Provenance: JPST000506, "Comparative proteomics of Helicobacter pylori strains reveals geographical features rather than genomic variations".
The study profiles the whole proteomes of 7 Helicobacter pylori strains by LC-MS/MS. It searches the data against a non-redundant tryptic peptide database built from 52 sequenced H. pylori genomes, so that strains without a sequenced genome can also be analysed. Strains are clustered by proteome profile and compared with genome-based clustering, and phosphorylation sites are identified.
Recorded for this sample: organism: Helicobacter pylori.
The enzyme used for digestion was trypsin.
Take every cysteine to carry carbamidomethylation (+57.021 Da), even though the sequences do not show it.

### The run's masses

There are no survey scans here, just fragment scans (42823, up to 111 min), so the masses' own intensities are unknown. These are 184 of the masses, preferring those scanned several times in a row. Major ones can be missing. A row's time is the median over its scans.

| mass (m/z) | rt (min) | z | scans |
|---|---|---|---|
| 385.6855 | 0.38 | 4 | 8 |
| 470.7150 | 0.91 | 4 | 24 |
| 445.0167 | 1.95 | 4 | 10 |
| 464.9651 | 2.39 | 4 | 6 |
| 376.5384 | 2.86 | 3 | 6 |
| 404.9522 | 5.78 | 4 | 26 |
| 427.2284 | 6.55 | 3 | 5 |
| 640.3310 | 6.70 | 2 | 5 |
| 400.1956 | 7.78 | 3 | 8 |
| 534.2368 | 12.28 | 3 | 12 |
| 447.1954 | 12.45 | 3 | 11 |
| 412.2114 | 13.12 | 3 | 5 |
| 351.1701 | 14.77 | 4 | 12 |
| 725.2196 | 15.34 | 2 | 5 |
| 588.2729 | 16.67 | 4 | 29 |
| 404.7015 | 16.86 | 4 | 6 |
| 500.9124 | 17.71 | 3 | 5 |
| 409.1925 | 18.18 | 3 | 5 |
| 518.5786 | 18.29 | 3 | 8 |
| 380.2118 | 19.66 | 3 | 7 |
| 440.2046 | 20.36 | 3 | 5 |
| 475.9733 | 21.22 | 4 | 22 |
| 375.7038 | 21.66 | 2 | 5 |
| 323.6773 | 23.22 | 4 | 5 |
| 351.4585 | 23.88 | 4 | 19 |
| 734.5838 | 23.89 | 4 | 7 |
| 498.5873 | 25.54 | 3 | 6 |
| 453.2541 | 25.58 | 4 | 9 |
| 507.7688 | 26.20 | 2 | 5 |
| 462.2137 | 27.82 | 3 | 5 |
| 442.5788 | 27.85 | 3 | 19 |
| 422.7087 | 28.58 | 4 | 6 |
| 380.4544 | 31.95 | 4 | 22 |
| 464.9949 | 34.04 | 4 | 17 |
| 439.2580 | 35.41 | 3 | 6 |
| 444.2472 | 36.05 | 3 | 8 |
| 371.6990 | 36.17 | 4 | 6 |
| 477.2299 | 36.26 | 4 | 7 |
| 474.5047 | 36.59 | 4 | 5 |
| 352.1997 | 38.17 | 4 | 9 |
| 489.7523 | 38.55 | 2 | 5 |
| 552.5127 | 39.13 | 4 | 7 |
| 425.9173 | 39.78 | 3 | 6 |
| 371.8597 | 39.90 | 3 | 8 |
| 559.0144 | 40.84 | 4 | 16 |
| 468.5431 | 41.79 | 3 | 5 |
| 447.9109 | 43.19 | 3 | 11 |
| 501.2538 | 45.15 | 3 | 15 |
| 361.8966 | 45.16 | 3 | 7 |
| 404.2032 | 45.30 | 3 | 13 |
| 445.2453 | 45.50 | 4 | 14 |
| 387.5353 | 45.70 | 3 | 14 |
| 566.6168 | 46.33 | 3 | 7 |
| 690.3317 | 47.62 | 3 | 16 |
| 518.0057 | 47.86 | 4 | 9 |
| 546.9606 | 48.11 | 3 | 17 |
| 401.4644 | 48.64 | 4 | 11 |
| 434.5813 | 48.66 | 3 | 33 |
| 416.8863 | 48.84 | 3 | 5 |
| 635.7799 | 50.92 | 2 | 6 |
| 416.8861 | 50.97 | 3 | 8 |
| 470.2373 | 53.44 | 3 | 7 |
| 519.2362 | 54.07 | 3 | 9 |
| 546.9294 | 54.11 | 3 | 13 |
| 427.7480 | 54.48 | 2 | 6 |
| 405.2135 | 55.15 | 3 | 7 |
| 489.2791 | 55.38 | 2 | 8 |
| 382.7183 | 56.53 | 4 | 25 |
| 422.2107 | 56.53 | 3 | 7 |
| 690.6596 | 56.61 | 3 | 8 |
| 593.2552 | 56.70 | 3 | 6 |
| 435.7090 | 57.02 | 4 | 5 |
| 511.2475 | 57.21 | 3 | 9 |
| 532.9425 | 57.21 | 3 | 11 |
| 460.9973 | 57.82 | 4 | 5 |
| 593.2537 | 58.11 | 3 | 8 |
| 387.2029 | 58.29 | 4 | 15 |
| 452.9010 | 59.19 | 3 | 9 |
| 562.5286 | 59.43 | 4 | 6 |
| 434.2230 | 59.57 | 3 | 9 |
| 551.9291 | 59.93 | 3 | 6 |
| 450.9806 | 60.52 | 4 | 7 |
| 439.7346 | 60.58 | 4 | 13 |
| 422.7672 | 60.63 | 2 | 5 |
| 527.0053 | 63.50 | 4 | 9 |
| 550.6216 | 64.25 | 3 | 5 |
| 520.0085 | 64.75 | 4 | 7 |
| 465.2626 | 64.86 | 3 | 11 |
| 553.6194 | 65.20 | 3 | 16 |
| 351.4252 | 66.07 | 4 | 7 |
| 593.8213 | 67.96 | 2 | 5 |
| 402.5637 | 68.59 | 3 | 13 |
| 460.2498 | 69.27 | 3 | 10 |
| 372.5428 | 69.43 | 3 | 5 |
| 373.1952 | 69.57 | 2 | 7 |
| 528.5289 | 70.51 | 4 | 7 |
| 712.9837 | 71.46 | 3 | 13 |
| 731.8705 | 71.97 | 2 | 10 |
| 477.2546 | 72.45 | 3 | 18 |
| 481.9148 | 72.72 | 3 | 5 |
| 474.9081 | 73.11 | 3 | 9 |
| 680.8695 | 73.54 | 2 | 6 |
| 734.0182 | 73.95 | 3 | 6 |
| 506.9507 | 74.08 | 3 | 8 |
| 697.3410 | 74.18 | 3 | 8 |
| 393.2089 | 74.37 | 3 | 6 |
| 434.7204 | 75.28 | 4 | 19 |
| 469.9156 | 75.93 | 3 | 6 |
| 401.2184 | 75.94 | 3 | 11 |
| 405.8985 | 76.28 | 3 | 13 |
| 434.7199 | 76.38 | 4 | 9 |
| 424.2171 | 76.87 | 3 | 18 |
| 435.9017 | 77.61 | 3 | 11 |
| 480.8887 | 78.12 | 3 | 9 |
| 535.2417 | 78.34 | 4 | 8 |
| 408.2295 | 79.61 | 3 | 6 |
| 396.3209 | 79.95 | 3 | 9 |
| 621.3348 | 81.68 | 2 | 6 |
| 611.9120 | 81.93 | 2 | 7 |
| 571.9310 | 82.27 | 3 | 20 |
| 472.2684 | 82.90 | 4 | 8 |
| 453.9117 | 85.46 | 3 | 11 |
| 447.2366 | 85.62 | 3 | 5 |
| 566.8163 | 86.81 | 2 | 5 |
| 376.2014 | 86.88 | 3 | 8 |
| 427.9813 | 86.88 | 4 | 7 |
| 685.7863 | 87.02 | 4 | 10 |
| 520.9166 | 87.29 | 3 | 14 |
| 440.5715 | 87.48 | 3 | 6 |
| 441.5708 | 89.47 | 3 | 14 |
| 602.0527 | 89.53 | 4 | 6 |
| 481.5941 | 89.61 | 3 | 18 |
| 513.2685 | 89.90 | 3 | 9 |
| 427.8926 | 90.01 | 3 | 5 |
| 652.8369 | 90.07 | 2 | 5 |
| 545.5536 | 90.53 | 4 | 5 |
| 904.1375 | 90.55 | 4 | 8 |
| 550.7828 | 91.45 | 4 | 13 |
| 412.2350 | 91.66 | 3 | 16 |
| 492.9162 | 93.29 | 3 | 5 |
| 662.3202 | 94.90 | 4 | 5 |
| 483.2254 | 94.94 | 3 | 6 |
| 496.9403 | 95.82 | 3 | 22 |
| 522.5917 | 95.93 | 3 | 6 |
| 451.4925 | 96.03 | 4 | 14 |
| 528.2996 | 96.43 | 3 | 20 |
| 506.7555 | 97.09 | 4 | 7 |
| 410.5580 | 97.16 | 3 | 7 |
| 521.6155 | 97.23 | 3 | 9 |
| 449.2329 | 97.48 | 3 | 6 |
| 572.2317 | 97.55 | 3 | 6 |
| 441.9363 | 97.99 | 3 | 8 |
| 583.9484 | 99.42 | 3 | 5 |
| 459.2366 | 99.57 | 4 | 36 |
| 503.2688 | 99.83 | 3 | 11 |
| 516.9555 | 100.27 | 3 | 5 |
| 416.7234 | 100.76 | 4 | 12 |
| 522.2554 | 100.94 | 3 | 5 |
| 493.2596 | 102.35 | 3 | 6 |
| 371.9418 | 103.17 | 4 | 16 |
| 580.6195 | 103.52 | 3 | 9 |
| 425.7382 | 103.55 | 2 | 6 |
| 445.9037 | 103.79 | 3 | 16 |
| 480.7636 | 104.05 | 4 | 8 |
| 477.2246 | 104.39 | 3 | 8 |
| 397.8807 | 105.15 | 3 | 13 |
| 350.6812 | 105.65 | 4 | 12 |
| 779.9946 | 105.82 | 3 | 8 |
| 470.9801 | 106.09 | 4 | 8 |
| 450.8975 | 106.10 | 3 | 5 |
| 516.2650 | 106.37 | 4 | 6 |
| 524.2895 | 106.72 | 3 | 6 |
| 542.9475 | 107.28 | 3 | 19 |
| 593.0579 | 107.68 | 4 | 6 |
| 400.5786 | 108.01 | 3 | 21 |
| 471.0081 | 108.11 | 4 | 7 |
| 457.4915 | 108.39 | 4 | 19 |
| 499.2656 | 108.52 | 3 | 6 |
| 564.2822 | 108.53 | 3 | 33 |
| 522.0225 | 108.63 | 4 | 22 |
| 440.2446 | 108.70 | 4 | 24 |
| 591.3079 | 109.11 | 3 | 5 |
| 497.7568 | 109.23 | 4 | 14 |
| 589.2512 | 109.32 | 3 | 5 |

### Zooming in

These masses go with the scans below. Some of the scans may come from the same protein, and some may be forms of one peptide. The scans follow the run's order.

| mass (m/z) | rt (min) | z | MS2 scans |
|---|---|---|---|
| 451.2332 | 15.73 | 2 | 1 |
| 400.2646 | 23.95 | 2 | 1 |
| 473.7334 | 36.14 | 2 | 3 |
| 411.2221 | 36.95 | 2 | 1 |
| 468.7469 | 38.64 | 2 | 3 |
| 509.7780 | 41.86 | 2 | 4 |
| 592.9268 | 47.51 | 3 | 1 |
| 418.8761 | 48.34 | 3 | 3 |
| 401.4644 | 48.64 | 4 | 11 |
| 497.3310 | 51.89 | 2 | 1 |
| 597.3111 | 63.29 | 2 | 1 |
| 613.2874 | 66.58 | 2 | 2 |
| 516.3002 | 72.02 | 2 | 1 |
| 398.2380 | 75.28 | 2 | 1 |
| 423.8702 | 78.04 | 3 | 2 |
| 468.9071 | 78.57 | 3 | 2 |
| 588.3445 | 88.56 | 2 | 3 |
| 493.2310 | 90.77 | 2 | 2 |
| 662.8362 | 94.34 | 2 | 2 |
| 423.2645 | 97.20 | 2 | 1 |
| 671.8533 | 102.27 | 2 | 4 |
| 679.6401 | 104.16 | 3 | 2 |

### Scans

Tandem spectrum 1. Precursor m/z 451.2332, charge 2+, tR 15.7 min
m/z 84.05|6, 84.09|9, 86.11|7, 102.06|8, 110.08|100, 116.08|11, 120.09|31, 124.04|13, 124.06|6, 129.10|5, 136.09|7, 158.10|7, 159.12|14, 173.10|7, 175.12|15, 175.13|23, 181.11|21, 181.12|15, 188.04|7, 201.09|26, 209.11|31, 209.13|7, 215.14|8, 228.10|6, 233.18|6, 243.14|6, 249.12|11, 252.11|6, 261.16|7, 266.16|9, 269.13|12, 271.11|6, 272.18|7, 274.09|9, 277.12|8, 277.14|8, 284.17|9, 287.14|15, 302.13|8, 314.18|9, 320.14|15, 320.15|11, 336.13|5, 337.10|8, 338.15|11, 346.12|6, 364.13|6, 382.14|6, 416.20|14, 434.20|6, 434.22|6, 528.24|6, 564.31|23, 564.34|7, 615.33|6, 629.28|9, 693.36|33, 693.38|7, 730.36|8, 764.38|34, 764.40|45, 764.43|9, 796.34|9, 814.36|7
Labelled peaks: 175.12 (y1) | 564.31 (y4) | 693.36 (y5) | 764.40 (y6) | 209.11 (b2) | 338.15 (b3) | 287.14 (y2-NH3) | 434.20 (y3-NH3) | 320.14 (b3-H2O) | 181.11 (a2) | 314.18 (AEI internal)
Best hit: HAEIFER (prob. 99%)

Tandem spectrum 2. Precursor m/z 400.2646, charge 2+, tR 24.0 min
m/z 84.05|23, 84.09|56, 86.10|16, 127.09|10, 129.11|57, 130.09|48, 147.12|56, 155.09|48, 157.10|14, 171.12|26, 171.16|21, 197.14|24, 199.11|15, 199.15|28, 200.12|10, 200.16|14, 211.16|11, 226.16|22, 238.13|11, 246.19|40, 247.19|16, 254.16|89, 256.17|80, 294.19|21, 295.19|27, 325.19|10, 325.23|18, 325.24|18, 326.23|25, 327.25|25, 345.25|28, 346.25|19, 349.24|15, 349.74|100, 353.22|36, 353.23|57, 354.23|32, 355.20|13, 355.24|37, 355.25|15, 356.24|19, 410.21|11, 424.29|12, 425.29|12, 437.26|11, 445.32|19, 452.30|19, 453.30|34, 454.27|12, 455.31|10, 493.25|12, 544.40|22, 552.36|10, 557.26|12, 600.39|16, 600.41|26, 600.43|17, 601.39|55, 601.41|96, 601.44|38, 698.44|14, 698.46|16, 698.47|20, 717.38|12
Labelled peaks: 246.19 (y2) | 345.25 (y3) | 600.41 (y6) | 349.24 (y7²⁺) | 199.11 (b2) | 355.20 (b4) | 454.27 (b5) | 171.12 (a2) | 247.19 (y2 isotope) | 349.74 (y7²⁺ isotope) | 601.41 (y6 isotope)
Best hit: TPGVVVVK via the M+1 peak (prob. 90%)

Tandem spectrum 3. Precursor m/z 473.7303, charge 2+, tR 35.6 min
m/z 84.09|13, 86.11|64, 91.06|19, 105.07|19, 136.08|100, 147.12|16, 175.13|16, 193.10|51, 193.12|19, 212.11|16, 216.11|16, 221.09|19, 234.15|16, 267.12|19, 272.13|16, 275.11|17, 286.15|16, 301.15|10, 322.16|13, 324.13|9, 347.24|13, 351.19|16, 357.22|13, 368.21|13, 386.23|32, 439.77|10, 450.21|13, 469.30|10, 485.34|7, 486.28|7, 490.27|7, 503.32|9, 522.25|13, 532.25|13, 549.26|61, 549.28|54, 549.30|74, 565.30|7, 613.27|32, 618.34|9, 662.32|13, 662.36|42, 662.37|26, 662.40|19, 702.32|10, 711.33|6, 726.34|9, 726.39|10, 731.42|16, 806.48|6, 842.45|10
Labelled peaks: 322.16 (y2) | 450.21 (y3) | 613.27 (y4) | 726.34 (y5) | 221.09 (b2) | 662.36 (y5-CH4SO) | 193.10 (a2)
Best hit: GYIYQM(+15.99)R (prob. 90%)

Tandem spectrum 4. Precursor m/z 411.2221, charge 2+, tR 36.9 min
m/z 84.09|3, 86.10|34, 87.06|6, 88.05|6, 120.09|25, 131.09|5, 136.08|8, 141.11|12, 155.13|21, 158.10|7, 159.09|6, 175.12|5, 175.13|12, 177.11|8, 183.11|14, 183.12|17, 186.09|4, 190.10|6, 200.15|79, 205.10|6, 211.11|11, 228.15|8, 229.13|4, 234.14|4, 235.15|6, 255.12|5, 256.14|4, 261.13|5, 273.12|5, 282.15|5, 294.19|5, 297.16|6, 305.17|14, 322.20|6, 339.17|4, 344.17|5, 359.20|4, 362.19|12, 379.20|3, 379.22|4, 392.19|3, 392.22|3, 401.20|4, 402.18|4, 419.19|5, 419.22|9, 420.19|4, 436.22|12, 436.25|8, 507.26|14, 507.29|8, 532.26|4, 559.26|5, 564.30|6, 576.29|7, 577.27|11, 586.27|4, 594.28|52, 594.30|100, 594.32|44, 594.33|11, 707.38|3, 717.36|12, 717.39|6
Labelled peaks: 175.12 (y1) | 322.20 (y2) | 379.20 (y3) | 436.22 (y4) | 507.26 (y5) | 594.30 (y6) | 707.38 (y7) | 305.17 (y2-NH3) | 362.19 (y3-NH3) | 419.19 (y4-NH3) | 576.29 (y6-H2O) | 577.27 (y6-NH3) | 211.11 (b2-NH3) | 297.16 (b3-H2O) | 200.15 (a2) | 273.12 (SAGG internal)
Best hit: NISAGGFR (prob. 99%)

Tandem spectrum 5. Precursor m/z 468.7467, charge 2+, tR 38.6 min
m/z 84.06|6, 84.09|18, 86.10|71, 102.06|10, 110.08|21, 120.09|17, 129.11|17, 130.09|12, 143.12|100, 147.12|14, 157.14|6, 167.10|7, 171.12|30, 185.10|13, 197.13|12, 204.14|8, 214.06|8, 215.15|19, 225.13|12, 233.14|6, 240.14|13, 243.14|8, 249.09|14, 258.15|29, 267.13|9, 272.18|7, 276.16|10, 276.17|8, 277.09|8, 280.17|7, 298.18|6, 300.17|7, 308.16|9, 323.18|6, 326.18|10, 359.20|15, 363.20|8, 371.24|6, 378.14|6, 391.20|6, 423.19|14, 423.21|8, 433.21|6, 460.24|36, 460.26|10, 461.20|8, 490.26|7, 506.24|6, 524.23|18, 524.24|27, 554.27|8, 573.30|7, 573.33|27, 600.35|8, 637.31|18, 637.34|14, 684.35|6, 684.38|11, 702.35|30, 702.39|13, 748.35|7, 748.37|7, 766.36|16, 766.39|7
Labelled peaks: 276.16 (y2) | 423.19 (y3) | 524.24 (y4) | 637.34 (y5) | 766.36 (y6) | 171.12 (b2) | 300.17 (b3) | 258.15 (y2-H2O) | 359.20 (y3-CH4SO) | 506.24 (y4-H2O) | 573.33 (y5-CH4SO) | 748.35 (y6-H2O) | 460.24 (p-NH3²⁺)
Best hit: GLELTM(+15.99)EK (prob. 99%)

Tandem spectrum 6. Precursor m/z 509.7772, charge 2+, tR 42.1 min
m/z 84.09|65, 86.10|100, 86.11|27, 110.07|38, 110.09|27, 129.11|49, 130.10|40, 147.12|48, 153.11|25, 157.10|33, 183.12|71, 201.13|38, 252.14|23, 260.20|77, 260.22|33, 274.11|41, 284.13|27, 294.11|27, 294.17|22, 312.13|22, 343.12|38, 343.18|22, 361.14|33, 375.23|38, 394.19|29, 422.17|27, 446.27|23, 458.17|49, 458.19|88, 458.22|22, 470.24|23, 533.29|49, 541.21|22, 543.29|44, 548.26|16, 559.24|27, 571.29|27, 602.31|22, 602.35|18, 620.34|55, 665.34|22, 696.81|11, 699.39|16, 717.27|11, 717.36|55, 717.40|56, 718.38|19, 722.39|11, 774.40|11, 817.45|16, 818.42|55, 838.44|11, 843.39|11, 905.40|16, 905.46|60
Labelled peaks: 260.20 (y2) | 375.23 (y3) | 446.27 (y4) | 533.29 (y5) | 620.34 (y6) | 717.36 (y7) | 818.42 (y8) | 905.46 (y9) | 201.13 (b2) | 602.31 (y6-H2O) | 699.39 (y7-H2O) | 183.12 (b2-H2O) | 361.14 (SSAD internal) | 458.19 (PSSAD internal)
Best hit: ISTPSSADLK (prob. 99%)

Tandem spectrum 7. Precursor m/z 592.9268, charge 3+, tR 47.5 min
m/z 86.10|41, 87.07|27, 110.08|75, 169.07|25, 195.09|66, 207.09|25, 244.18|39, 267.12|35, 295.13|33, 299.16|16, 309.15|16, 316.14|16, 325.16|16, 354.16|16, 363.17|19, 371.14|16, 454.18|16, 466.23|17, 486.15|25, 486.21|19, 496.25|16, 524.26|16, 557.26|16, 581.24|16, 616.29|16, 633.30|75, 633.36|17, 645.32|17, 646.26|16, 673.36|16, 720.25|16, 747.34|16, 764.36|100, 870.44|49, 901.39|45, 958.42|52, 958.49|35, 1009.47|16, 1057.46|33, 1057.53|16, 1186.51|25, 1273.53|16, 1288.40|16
Labelled peaks: 633.30 (y6) | 764.36 (y7) | 901.39 (y8) | 958.42 (y9) | 1057.53 (y10) | 1186.51 (y11) | 1273.53 (y12) | 720.25 (b7) | 616.29 (y6-NH3) | 747.34 (y7-NH3) | 169.07 (b2-NH3) | 486.15 (b5-H2O) | 299.16 (IGAG internal) | 316.14 (SEV internal)
Best hit: GQM(+15.99)GNSEVGHMCIGAGR (prob. 90%)

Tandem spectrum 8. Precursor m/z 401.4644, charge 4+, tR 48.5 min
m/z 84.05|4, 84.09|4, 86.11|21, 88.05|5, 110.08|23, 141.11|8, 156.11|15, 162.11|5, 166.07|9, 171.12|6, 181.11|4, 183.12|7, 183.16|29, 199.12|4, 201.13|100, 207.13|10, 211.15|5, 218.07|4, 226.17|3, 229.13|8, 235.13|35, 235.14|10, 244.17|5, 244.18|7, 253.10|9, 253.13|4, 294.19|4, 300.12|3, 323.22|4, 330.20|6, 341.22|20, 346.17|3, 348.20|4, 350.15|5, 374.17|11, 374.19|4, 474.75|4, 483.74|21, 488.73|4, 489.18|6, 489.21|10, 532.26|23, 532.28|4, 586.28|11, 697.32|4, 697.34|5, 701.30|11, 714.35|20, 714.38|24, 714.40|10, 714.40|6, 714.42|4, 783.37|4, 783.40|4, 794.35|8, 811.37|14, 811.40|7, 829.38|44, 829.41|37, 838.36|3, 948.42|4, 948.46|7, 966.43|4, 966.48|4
Labelled peaks: 244.17 (y2) | 341.22 (y3) | 171.12 (y3²⁺) | 714.38 (y6) | 829.41 (y7) | 966.48 (y8) | 483.74 (y8²⁺) | 532.26 (y9²⁺) | 229.13 (b2) | 697.34 (y6-NH3) | 201.13 (a2) | 348.20 (LPH internal) | 350.15 (PHN(+0.98) internal) | 374.17 (GCR internal)
Best hit: DITPLPHN(+0.98)GCRPPK (prob. 40%)

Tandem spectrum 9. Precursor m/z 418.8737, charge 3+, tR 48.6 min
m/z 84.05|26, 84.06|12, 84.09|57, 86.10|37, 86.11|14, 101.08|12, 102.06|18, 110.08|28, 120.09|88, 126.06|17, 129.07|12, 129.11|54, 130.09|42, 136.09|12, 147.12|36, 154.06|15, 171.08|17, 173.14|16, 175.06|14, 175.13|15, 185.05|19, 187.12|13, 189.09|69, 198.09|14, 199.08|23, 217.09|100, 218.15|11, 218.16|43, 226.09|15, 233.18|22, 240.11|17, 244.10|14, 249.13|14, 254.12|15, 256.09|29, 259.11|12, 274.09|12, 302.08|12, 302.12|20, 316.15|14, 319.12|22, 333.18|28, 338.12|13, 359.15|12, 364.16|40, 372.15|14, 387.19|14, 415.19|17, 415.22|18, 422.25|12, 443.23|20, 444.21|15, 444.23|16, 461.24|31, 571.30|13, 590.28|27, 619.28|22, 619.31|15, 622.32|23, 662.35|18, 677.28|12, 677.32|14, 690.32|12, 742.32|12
Labelled peaks: 333.18 (y3) | 461.24 (y4) | 590.28 (y5) | 677.32 (y6) | 364.16 (b3) | 316.15 (y3-NH3) | 443.23 (y4-H2O) | 444.21 (y4-NH3) | 189.09 (a2)
Best hit: SEFLTSEQDAK (prob. 99%)

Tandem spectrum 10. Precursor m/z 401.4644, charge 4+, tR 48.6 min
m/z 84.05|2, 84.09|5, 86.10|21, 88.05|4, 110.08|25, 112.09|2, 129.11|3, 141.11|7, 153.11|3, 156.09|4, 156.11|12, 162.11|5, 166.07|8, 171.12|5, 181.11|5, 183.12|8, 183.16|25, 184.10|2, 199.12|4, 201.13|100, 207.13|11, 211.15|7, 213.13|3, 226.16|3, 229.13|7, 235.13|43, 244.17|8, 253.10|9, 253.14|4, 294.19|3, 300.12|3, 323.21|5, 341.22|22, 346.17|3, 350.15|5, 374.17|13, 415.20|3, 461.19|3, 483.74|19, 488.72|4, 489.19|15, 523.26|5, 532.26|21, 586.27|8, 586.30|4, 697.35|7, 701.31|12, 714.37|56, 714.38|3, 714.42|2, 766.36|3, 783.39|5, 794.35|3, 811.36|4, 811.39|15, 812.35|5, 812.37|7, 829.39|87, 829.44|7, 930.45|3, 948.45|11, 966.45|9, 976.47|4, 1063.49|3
Labelled peaks: 244.17 (y2) | 341.22 (y3) | 171.12 (y3²⁺) | 714.37 (y6) | 829.39 (y7) | 415.20 (y7²⁺) | 966.45 (y8) | 483.74 (y8²⁺) | 1063.49 (y9) | 532.26 (y9²⁺) | 229.13 (b2) | 323.21 (y3-H2O) | 697.35 (y6-NH3) | 812.37 (y7-NH3) | 201.13 (a2) | 350.15 (PHN(+0.98) internal) | 374.17 (GCR internal) | 489.19 (N(+0.98)GCR internal) | 129.11 (imm(R))
Best hit: DITPLPHN(+0.98)GCRPPK (prob. 40%)

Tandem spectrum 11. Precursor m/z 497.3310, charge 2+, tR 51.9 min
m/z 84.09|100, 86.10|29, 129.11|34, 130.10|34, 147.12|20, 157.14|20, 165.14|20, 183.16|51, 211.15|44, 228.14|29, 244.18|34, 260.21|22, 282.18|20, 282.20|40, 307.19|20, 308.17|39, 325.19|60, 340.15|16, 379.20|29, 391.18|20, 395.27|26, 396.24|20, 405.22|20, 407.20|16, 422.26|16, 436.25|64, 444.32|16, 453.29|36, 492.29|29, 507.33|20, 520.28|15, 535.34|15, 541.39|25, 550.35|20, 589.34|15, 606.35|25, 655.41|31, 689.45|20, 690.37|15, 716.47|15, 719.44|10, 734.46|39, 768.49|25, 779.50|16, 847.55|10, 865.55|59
Labelled peaks: 260.21 (y2) | 444.32 (y4) | 541.39 (y5) | 655.41 (y6) | 768.49 (y7) | 865.55 (y8) | 453.29 (b4) | 550.35 (b5) | 734.46 (b7) | 847.55 (b8) | 436.25 (b4-NH3) | 716.47 (b7-H2O) | 282.18 (PIA internal) | 325.19 (PLN internal) | 395.27 (PIAI internal)
Best hit: KPLNPIAIK (prob. 99%)

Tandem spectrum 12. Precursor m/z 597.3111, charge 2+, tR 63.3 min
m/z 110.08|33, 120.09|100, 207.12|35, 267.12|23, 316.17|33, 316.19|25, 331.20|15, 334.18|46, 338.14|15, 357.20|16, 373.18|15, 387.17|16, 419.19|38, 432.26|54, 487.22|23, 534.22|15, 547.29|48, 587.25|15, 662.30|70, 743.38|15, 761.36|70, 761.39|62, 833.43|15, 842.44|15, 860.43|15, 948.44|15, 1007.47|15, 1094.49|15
Labelled peaks: 432.26 (y3) | 547.29 (y4) | 662.30 (y5) | 761.39 (y6) | 860.43 (y7) | 334.18 (b3) | 743.38 (y6-H2O) | 842.44 (y7-H2O) | 316.17 (b3-H2O) | 387.17 (N(+0.98)DR internal)
Best hit: VSFVVN(+0.98)DREK (prob. 99%)

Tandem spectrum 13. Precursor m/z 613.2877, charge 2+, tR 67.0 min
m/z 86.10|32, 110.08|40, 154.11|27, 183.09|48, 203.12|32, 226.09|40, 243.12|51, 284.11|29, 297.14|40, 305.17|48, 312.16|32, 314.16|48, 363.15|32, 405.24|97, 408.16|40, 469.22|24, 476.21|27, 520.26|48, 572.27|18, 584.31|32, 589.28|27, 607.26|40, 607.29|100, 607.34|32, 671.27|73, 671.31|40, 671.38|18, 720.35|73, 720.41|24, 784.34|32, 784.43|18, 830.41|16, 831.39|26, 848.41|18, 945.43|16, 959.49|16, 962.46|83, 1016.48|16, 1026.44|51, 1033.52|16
Labelled peaks: 469.22 (y3) | 671.27 (y5) | 784.34 (y6) | 1026.44 (y8) | 305.17 (y2-NH3) | 520.26 (y4-CH4SO) | 962.46 (y8-CH4SO)
Best hit: QANQISDM(+15.99)FR (prob. 90%)

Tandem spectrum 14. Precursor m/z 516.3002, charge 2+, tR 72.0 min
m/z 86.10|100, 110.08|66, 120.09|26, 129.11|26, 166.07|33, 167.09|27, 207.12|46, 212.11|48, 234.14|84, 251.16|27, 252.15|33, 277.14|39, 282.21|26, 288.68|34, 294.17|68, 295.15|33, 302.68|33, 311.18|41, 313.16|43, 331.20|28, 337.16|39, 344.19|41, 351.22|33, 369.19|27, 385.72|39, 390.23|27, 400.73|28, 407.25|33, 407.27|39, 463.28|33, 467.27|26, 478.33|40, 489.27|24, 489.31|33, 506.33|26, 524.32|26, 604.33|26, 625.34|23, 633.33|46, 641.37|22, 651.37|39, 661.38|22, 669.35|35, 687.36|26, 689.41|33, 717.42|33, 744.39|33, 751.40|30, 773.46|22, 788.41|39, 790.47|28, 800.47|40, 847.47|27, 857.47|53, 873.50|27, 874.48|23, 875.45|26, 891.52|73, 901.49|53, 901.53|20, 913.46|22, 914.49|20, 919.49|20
Labelled peaks: no assignments
Best hit: none found

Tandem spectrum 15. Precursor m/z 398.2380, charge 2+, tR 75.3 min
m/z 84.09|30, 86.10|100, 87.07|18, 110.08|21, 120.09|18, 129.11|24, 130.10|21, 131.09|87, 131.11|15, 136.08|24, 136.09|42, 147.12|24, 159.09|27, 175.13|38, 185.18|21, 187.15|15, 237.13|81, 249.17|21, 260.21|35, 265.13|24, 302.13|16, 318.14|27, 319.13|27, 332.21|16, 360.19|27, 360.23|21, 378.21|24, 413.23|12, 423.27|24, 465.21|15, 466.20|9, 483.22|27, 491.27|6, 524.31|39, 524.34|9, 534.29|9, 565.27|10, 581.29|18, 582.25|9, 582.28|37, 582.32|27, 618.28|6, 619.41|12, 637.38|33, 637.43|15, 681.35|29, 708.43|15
Labelled peaks: 147.12 (y1) | 260.21 (y2) | 423.27 (y3) | 524.31 (y4) | 637.38 (y5) | 708.43 (y6) | 619.41 (y5-H2O)
Best hit: SALTYLK (prob. 90%)

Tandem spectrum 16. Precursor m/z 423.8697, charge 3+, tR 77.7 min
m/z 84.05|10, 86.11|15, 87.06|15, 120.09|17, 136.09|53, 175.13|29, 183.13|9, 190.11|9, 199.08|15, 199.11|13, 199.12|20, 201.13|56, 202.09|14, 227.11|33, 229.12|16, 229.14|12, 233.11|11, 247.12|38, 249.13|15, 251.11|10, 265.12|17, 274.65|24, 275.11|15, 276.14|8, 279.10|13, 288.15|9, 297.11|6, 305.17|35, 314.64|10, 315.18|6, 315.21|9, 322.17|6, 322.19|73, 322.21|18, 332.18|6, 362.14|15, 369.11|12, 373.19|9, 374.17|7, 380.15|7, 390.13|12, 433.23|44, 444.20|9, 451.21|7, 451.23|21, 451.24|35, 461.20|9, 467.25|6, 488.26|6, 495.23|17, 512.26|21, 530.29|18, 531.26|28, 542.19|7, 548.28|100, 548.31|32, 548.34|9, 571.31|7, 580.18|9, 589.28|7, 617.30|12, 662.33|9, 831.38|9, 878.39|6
Labelled peaks: 175.13 (y1) | 322.19 (y2) | 451.23 (y3) | 548.28 (y4) | 274.65 (y4²⁺) | 662.33 (y5) | 878.39 (y7) | 229.12 (b2) | 305.17 (y2-NH3) | 433.23 (y3-H2O) | 530.29 (y4-H2O) | 531.26 (y4-NH3) | 373.19 (y6-H2O²⁺) | 374.17 (b3-H2O) | 201.13 (a2) | 362.14 (YDT-H2O internal) | 380.15 (YDT internal)
Best hit: VEYDTNPEFR (prob. 99%)

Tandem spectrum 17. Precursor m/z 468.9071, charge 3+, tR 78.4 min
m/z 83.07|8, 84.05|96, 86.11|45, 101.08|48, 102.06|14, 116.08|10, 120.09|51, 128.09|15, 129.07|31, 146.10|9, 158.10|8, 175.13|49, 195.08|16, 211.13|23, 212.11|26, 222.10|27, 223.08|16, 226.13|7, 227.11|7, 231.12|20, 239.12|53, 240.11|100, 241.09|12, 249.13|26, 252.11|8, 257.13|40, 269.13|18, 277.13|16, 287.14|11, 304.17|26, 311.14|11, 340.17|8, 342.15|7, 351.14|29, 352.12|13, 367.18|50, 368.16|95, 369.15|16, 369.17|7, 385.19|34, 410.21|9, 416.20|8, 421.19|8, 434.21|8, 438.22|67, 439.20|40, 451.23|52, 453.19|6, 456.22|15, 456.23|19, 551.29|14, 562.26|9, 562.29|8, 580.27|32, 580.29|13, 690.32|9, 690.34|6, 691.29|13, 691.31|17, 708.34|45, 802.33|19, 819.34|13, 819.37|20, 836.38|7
Labelled peaks: 175.13 (y1) | 304.17 (y2) | 451.23 (y3) | 226.13 (y3²⁺) | 580.27 (y4) | 708.34 (y5) | 836.38 (y6) | 257.13 (b2) | 385.19 (b3) | 456.22 (b4) | 158.10 (y1-NH3) | 287.14 (y2-NH3) | 434.21 (y3-NH3) | 562.26 (y4-H2O) | 690.32 (y5-H2O) | 691.31 (y5-NH3) | 819.37 (y6-NH3) | 239.12 (b2-H2O) | 240.11 (b2-NH3) | 367.18 (b3-H2O) | 368.16 (b3-NH3) | 438.22 (b4-H2O) | 439.20 (b4-NH3) | 551.29 (b5-H2O) | 369.17 (b3-NH3 isotope)
Best hit: QQQALQQEFER (prob. 99%)

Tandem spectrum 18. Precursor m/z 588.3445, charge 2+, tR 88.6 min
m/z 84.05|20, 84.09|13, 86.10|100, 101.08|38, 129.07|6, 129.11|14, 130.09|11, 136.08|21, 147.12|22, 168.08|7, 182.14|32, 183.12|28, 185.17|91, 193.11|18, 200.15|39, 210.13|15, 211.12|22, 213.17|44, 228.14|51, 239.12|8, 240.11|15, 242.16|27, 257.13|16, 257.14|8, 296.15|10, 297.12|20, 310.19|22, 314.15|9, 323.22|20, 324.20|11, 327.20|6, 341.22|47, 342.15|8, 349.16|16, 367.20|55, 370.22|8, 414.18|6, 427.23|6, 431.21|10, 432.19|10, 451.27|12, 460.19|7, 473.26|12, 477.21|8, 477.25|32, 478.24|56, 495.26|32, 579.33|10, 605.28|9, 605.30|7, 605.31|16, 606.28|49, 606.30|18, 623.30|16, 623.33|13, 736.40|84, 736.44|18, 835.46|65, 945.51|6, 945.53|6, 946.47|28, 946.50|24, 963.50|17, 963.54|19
Labelled peaks: 310.19 (y2) | 367.20 (y3) | 495.26 (y4) | 623.30 (y5) | 736.40 (y6) | 835.46 (y7) | 963.54 (y8) | 213.17 (b2) | 341.22 (b3) | 477.25 (y4-H2O) | 478.24 (y4-NH3) | 606.28 (y5-NH3) | 946.50 (y8-NH3) | 323.22 (b3-H2O) | 324.20 (b3-NH3) | 185.17 (a2) | 579.33 (p-H2O²⁺) | 228.14 (VQ internal) | 242.16 (LQ internal) | 257.13 (QQ internal) | 314.15 (QQG internal) | 327.20 (VQV internal) | 349.16 (QGY internal) | 427.23 (LQQG internal) | 477.21 (QQGY internal)
Best hit: IVQVLQQGYK (prob. 99%)

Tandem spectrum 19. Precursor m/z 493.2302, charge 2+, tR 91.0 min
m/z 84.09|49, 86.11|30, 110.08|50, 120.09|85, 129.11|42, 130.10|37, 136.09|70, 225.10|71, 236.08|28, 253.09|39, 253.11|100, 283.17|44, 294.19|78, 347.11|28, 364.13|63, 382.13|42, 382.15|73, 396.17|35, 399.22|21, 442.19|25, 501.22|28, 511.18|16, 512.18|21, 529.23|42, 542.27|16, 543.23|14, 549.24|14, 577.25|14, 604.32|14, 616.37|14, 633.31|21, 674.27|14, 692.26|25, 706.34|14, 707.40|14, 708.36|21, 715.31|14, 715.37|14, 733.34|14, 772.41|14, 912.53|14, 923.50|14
Labelled peaks: 294.19 (y2) | 604.32 (y4) | 733.34 (y5) | 253.09 (b2) | 382.13 (b3) | 692.26 (b5) | 715.37 (y5-H2O) | 364.13 (b3-H2O) | 511.18 (b4-H2O) | 674.27 (b5-H2O) | 225.10 (a2)
Best hit: DHEFYFK (prob. 98%)

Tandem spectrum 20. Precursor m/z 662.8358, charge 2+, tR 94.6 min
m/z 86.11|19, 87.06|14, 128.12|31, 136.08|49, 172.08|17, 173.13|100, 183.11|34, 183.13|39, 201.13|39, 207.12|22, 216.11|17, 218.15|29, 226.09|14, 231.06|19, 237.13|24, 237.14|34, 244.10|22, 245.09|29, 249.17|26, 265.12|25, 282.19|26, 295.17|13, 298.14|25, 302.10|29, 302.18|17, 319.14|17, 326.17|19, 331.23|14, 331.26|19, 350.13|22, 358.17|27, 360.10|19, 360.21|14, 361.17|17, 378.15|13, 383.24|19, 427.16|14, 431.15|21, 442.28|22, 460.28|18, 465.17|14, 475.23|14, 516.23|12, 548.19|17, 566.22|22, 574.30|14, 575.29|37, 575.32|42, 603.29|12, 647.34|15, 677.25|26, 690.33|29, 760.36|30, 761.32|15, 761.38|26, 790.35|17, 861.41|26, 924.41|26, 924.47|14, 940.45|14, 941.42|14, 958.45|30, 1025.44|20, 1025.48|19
Labelled peaks: 218.15 (y2) | 331.23 (y3) | 460.28 (y4) | 575.32 (y5) | 690.33 (y6) | 761.38 (y7) | 924.41 (y8) | 1025.48 (y9) | 442.28 (y4-H2O) | 183.11 (b2-H2O) | 282.19 (b3-H2O) | 383.24 (b4-H2O) | 173.13 (a2) | 302.10 (ADD internal) | 302.18 (TVT internal) | 431.15 (ADDQ(+0.98) internal) | 465.17 (YADD internal)
Best hit: VTVTYADDQ(+0.98)LAK (prob. 98%)

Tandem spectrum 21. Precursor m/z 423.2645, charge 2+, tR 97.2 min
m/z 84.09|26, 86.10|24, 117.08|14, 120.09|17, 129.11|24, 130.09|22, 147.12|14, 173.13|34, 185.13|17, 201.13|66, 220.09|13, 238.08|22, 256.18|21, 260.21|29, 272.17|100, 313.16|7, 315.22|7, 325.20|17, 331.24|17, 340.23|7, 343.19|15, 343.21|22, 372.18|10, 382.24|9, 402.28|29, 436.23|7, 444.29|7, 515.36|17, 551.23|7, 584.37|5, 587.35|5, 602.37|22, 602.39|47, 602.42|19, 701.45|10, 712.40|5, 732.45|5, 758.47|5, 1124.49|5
Labelled peaks: 260.21 (y2) | 331.24 (y3) | 758.47 (y7) | 173.13 (a2)
Best hit: SISNLALK (prob. 85%)

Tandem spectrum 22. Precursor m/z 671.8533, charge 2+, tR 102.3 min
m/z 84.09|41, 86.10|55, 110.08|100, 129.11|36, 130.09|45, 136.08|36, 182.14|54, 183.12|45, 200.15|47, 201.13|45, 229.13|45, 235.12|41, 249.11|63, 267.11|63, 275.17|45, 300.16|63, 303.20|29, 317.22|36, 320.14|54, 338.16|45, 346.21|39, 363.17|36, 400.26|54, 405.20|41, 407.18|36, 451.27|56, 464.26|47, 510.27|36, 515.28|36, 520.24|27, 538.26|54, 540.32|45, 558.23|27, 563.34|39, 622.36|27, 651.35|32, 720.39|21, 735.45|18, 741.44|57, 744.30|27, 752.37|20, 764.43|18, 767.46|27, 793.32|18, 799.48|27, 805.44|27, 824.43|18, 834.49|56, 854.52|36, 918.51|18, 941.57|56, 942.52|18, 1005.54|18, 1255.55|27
Labelled peaks: 317.22 (y3) | 464.26 (y4) | 805.44 (y7) | 918.51 (y8) | 1005.54 (y9) | 538.26 (b5) | 651.35 (b6) | 764.43 (b7) | 400.26 (y4-CH4SO) | 515.28 (y5-CH4SO) | 338.16 (y6-NH3²⁺) | 741.44 (y7-CH4SO) | 451.27 (y8-NH3²⁺) | 941.57 (y9-CH4SO) | 320.14 (b3-H2O) | 407.18 (b4-H2O) | 520.24 (b5-H2O) | 510.27 (a5)
Best hit: AEHSILLDM(+15.99)GIK (prob. 99%)

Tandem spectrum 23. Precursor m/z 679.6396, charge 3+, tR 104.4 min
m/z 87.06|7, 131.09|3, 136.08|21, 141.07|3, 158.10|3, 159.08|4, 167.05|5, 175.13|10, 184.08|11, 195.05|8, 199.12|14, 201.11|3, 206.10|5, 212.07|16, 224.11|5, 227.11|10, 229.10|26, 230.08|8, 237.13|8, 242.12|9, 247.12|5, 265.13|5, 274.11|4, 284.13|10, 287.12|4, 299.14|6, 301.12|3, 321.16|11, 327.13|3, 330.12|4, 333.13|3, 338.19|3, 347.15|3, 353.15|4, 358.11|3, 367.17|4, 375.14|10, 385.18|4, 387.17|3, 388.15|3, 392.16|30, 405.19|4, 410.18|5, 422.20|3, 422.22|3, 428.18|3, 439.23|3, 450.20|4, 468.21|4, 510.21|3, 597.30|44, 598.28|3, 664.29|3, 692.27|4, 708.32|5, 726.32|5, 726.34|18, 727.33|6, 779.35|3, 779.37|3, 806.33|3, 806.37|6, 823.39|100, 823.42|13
Labelled peaks: 175.13 (y1) | 338.19 (y2) | 439.23 (y3) | 597.30 (y5) | 299.14 (y5²⁺) | 726.34 (y6) | 823.39 (y7) | 229.10 (b2) | 392.16 (b3) | 727.33 (b6) | 158.10 (y1-NH3) | 321.16 (y2-NH3) | 422.20 (y3-NH3) | 708.32 (y6-H2O) | 806.37 (y7-NH3) | 212.07 (b2-NH3) | 375.14 (b3-NH3) | 227.11 (PE internal) | 230.08 (DN internal) | 284.13 (PEG internal) | 301.12 (ADN internal) | 327.13 (YY internal) | 385.18 (PEGT internal) | 388.15 (SADN internal) | 410.18 (YYT-H2O internal) | 428.18 (YYT internal)
Best hit: NNYYTASADNVPEGTTYR via the M+1 peak (prob. 55%); NNYYTASADN(+0.98)VPEGTTYR (prob. 35%)

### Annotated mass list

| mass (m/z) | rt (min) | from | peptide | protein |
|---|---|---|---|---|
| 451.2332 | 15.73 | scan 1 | HAEIFER | Flagellar protein FlgN (A0A1V3BEU0) |
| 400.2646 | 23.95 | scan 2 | TPGVVVVK via the M+1 peak | Lipoprotein (A0A855VLK6) |
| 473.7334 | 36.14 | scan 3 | GYIYQM(+15.99)R | Replicative DNA helicase (A0A6F8EFF1) |
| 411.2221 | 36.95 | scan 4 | NISAGGFR | Disulfide bond formation protein B (A0ABD7CBW6) |
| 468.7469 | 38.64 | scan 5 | GLELTM(+15.99)EK | grpE |
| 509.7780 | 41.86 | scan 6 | ISTPSSADLK | DUF3971 domain-containing protein (A0A7K1P0Y6) |
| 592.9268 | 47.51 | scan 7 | GQM(+15.99)GNSEVGHMCIGAGR | gpmI |
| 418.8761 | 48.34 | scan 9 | SEFLTSEQDAK | nuoI |
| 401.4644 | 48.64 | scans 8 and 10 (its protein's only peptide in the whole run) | DITPLPHN(+0.98)GCRPPK (only a guess) | rpsK, if the peptide is right (rests on one peptide) |
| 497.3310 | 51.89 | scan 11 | KPLNPIAIK | ccoG |
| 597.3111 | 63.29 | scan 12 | VSFVVN(+0.98)DREK | Uncharacterized protein (A0A7K1P1W6) |
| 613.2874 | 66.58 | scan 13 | QANQISDM(+15.99)FR | TonB-dependent receptor (A0A1Q9JC68) |
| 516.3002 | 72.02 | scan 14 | not assigned | - |
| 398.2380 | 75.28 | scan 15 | SALTYLK | gpmI |
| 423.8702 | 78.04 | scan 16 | VEYDTNPEFR | Outer membrane beta-barrel protein HofC (A0A1Q9JBT2) |
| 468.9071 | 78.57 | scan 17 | QQQALQQEFER | Uncharacterized protein (A0A7K1P1W6) |
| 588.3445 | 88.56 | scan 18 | IVQVLQQGYK | grpE |
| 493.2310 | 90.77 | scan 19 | DHEFYFK | ccoG |
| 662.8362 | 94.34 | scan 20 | VTVTYADDQ(+0.98)LAK | dps |
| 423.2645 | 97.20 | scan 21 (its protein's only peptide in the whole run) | SISNLALK | glmM (rests on one peptide) |
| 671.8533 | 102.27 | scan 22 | AEHSILLDM(+15.99)GIK | HP_1037 |
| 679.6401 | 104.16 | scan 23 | NNYYTASADNVPEGTTYR via the M+1 peak (uncertain) | Uncharacterized protein (A0A086RS75) |

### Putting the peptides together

- Scans 5 and 18: 2 peptides of Protein GrpE (grpE, A0A238GTK1). These scans cover residues 118-125 and 165-174 of its 191 residues.
- Scans 7 and 15: 2 peptides of 2,3-bisphosphoglycerate-independent phosphoglycerate mutase (gpmI, P56196). These scans cover residues 56-72 and 153-159 of its 491 residues.
- Scans 11 and 19: 2 peptides of Cytochrome c oxidase accessory protein CcoG (ccoG, A0AAW9KPD9). These scans cover residues 375-381 and 392-400 of its 458 residues.
- Scans 12 and 17: 2 peptides of Uncharacterized protein (F7218_07575, A0A7K1P1W6). These scans cover residues 106-115 and 266-276 of its 289 residues.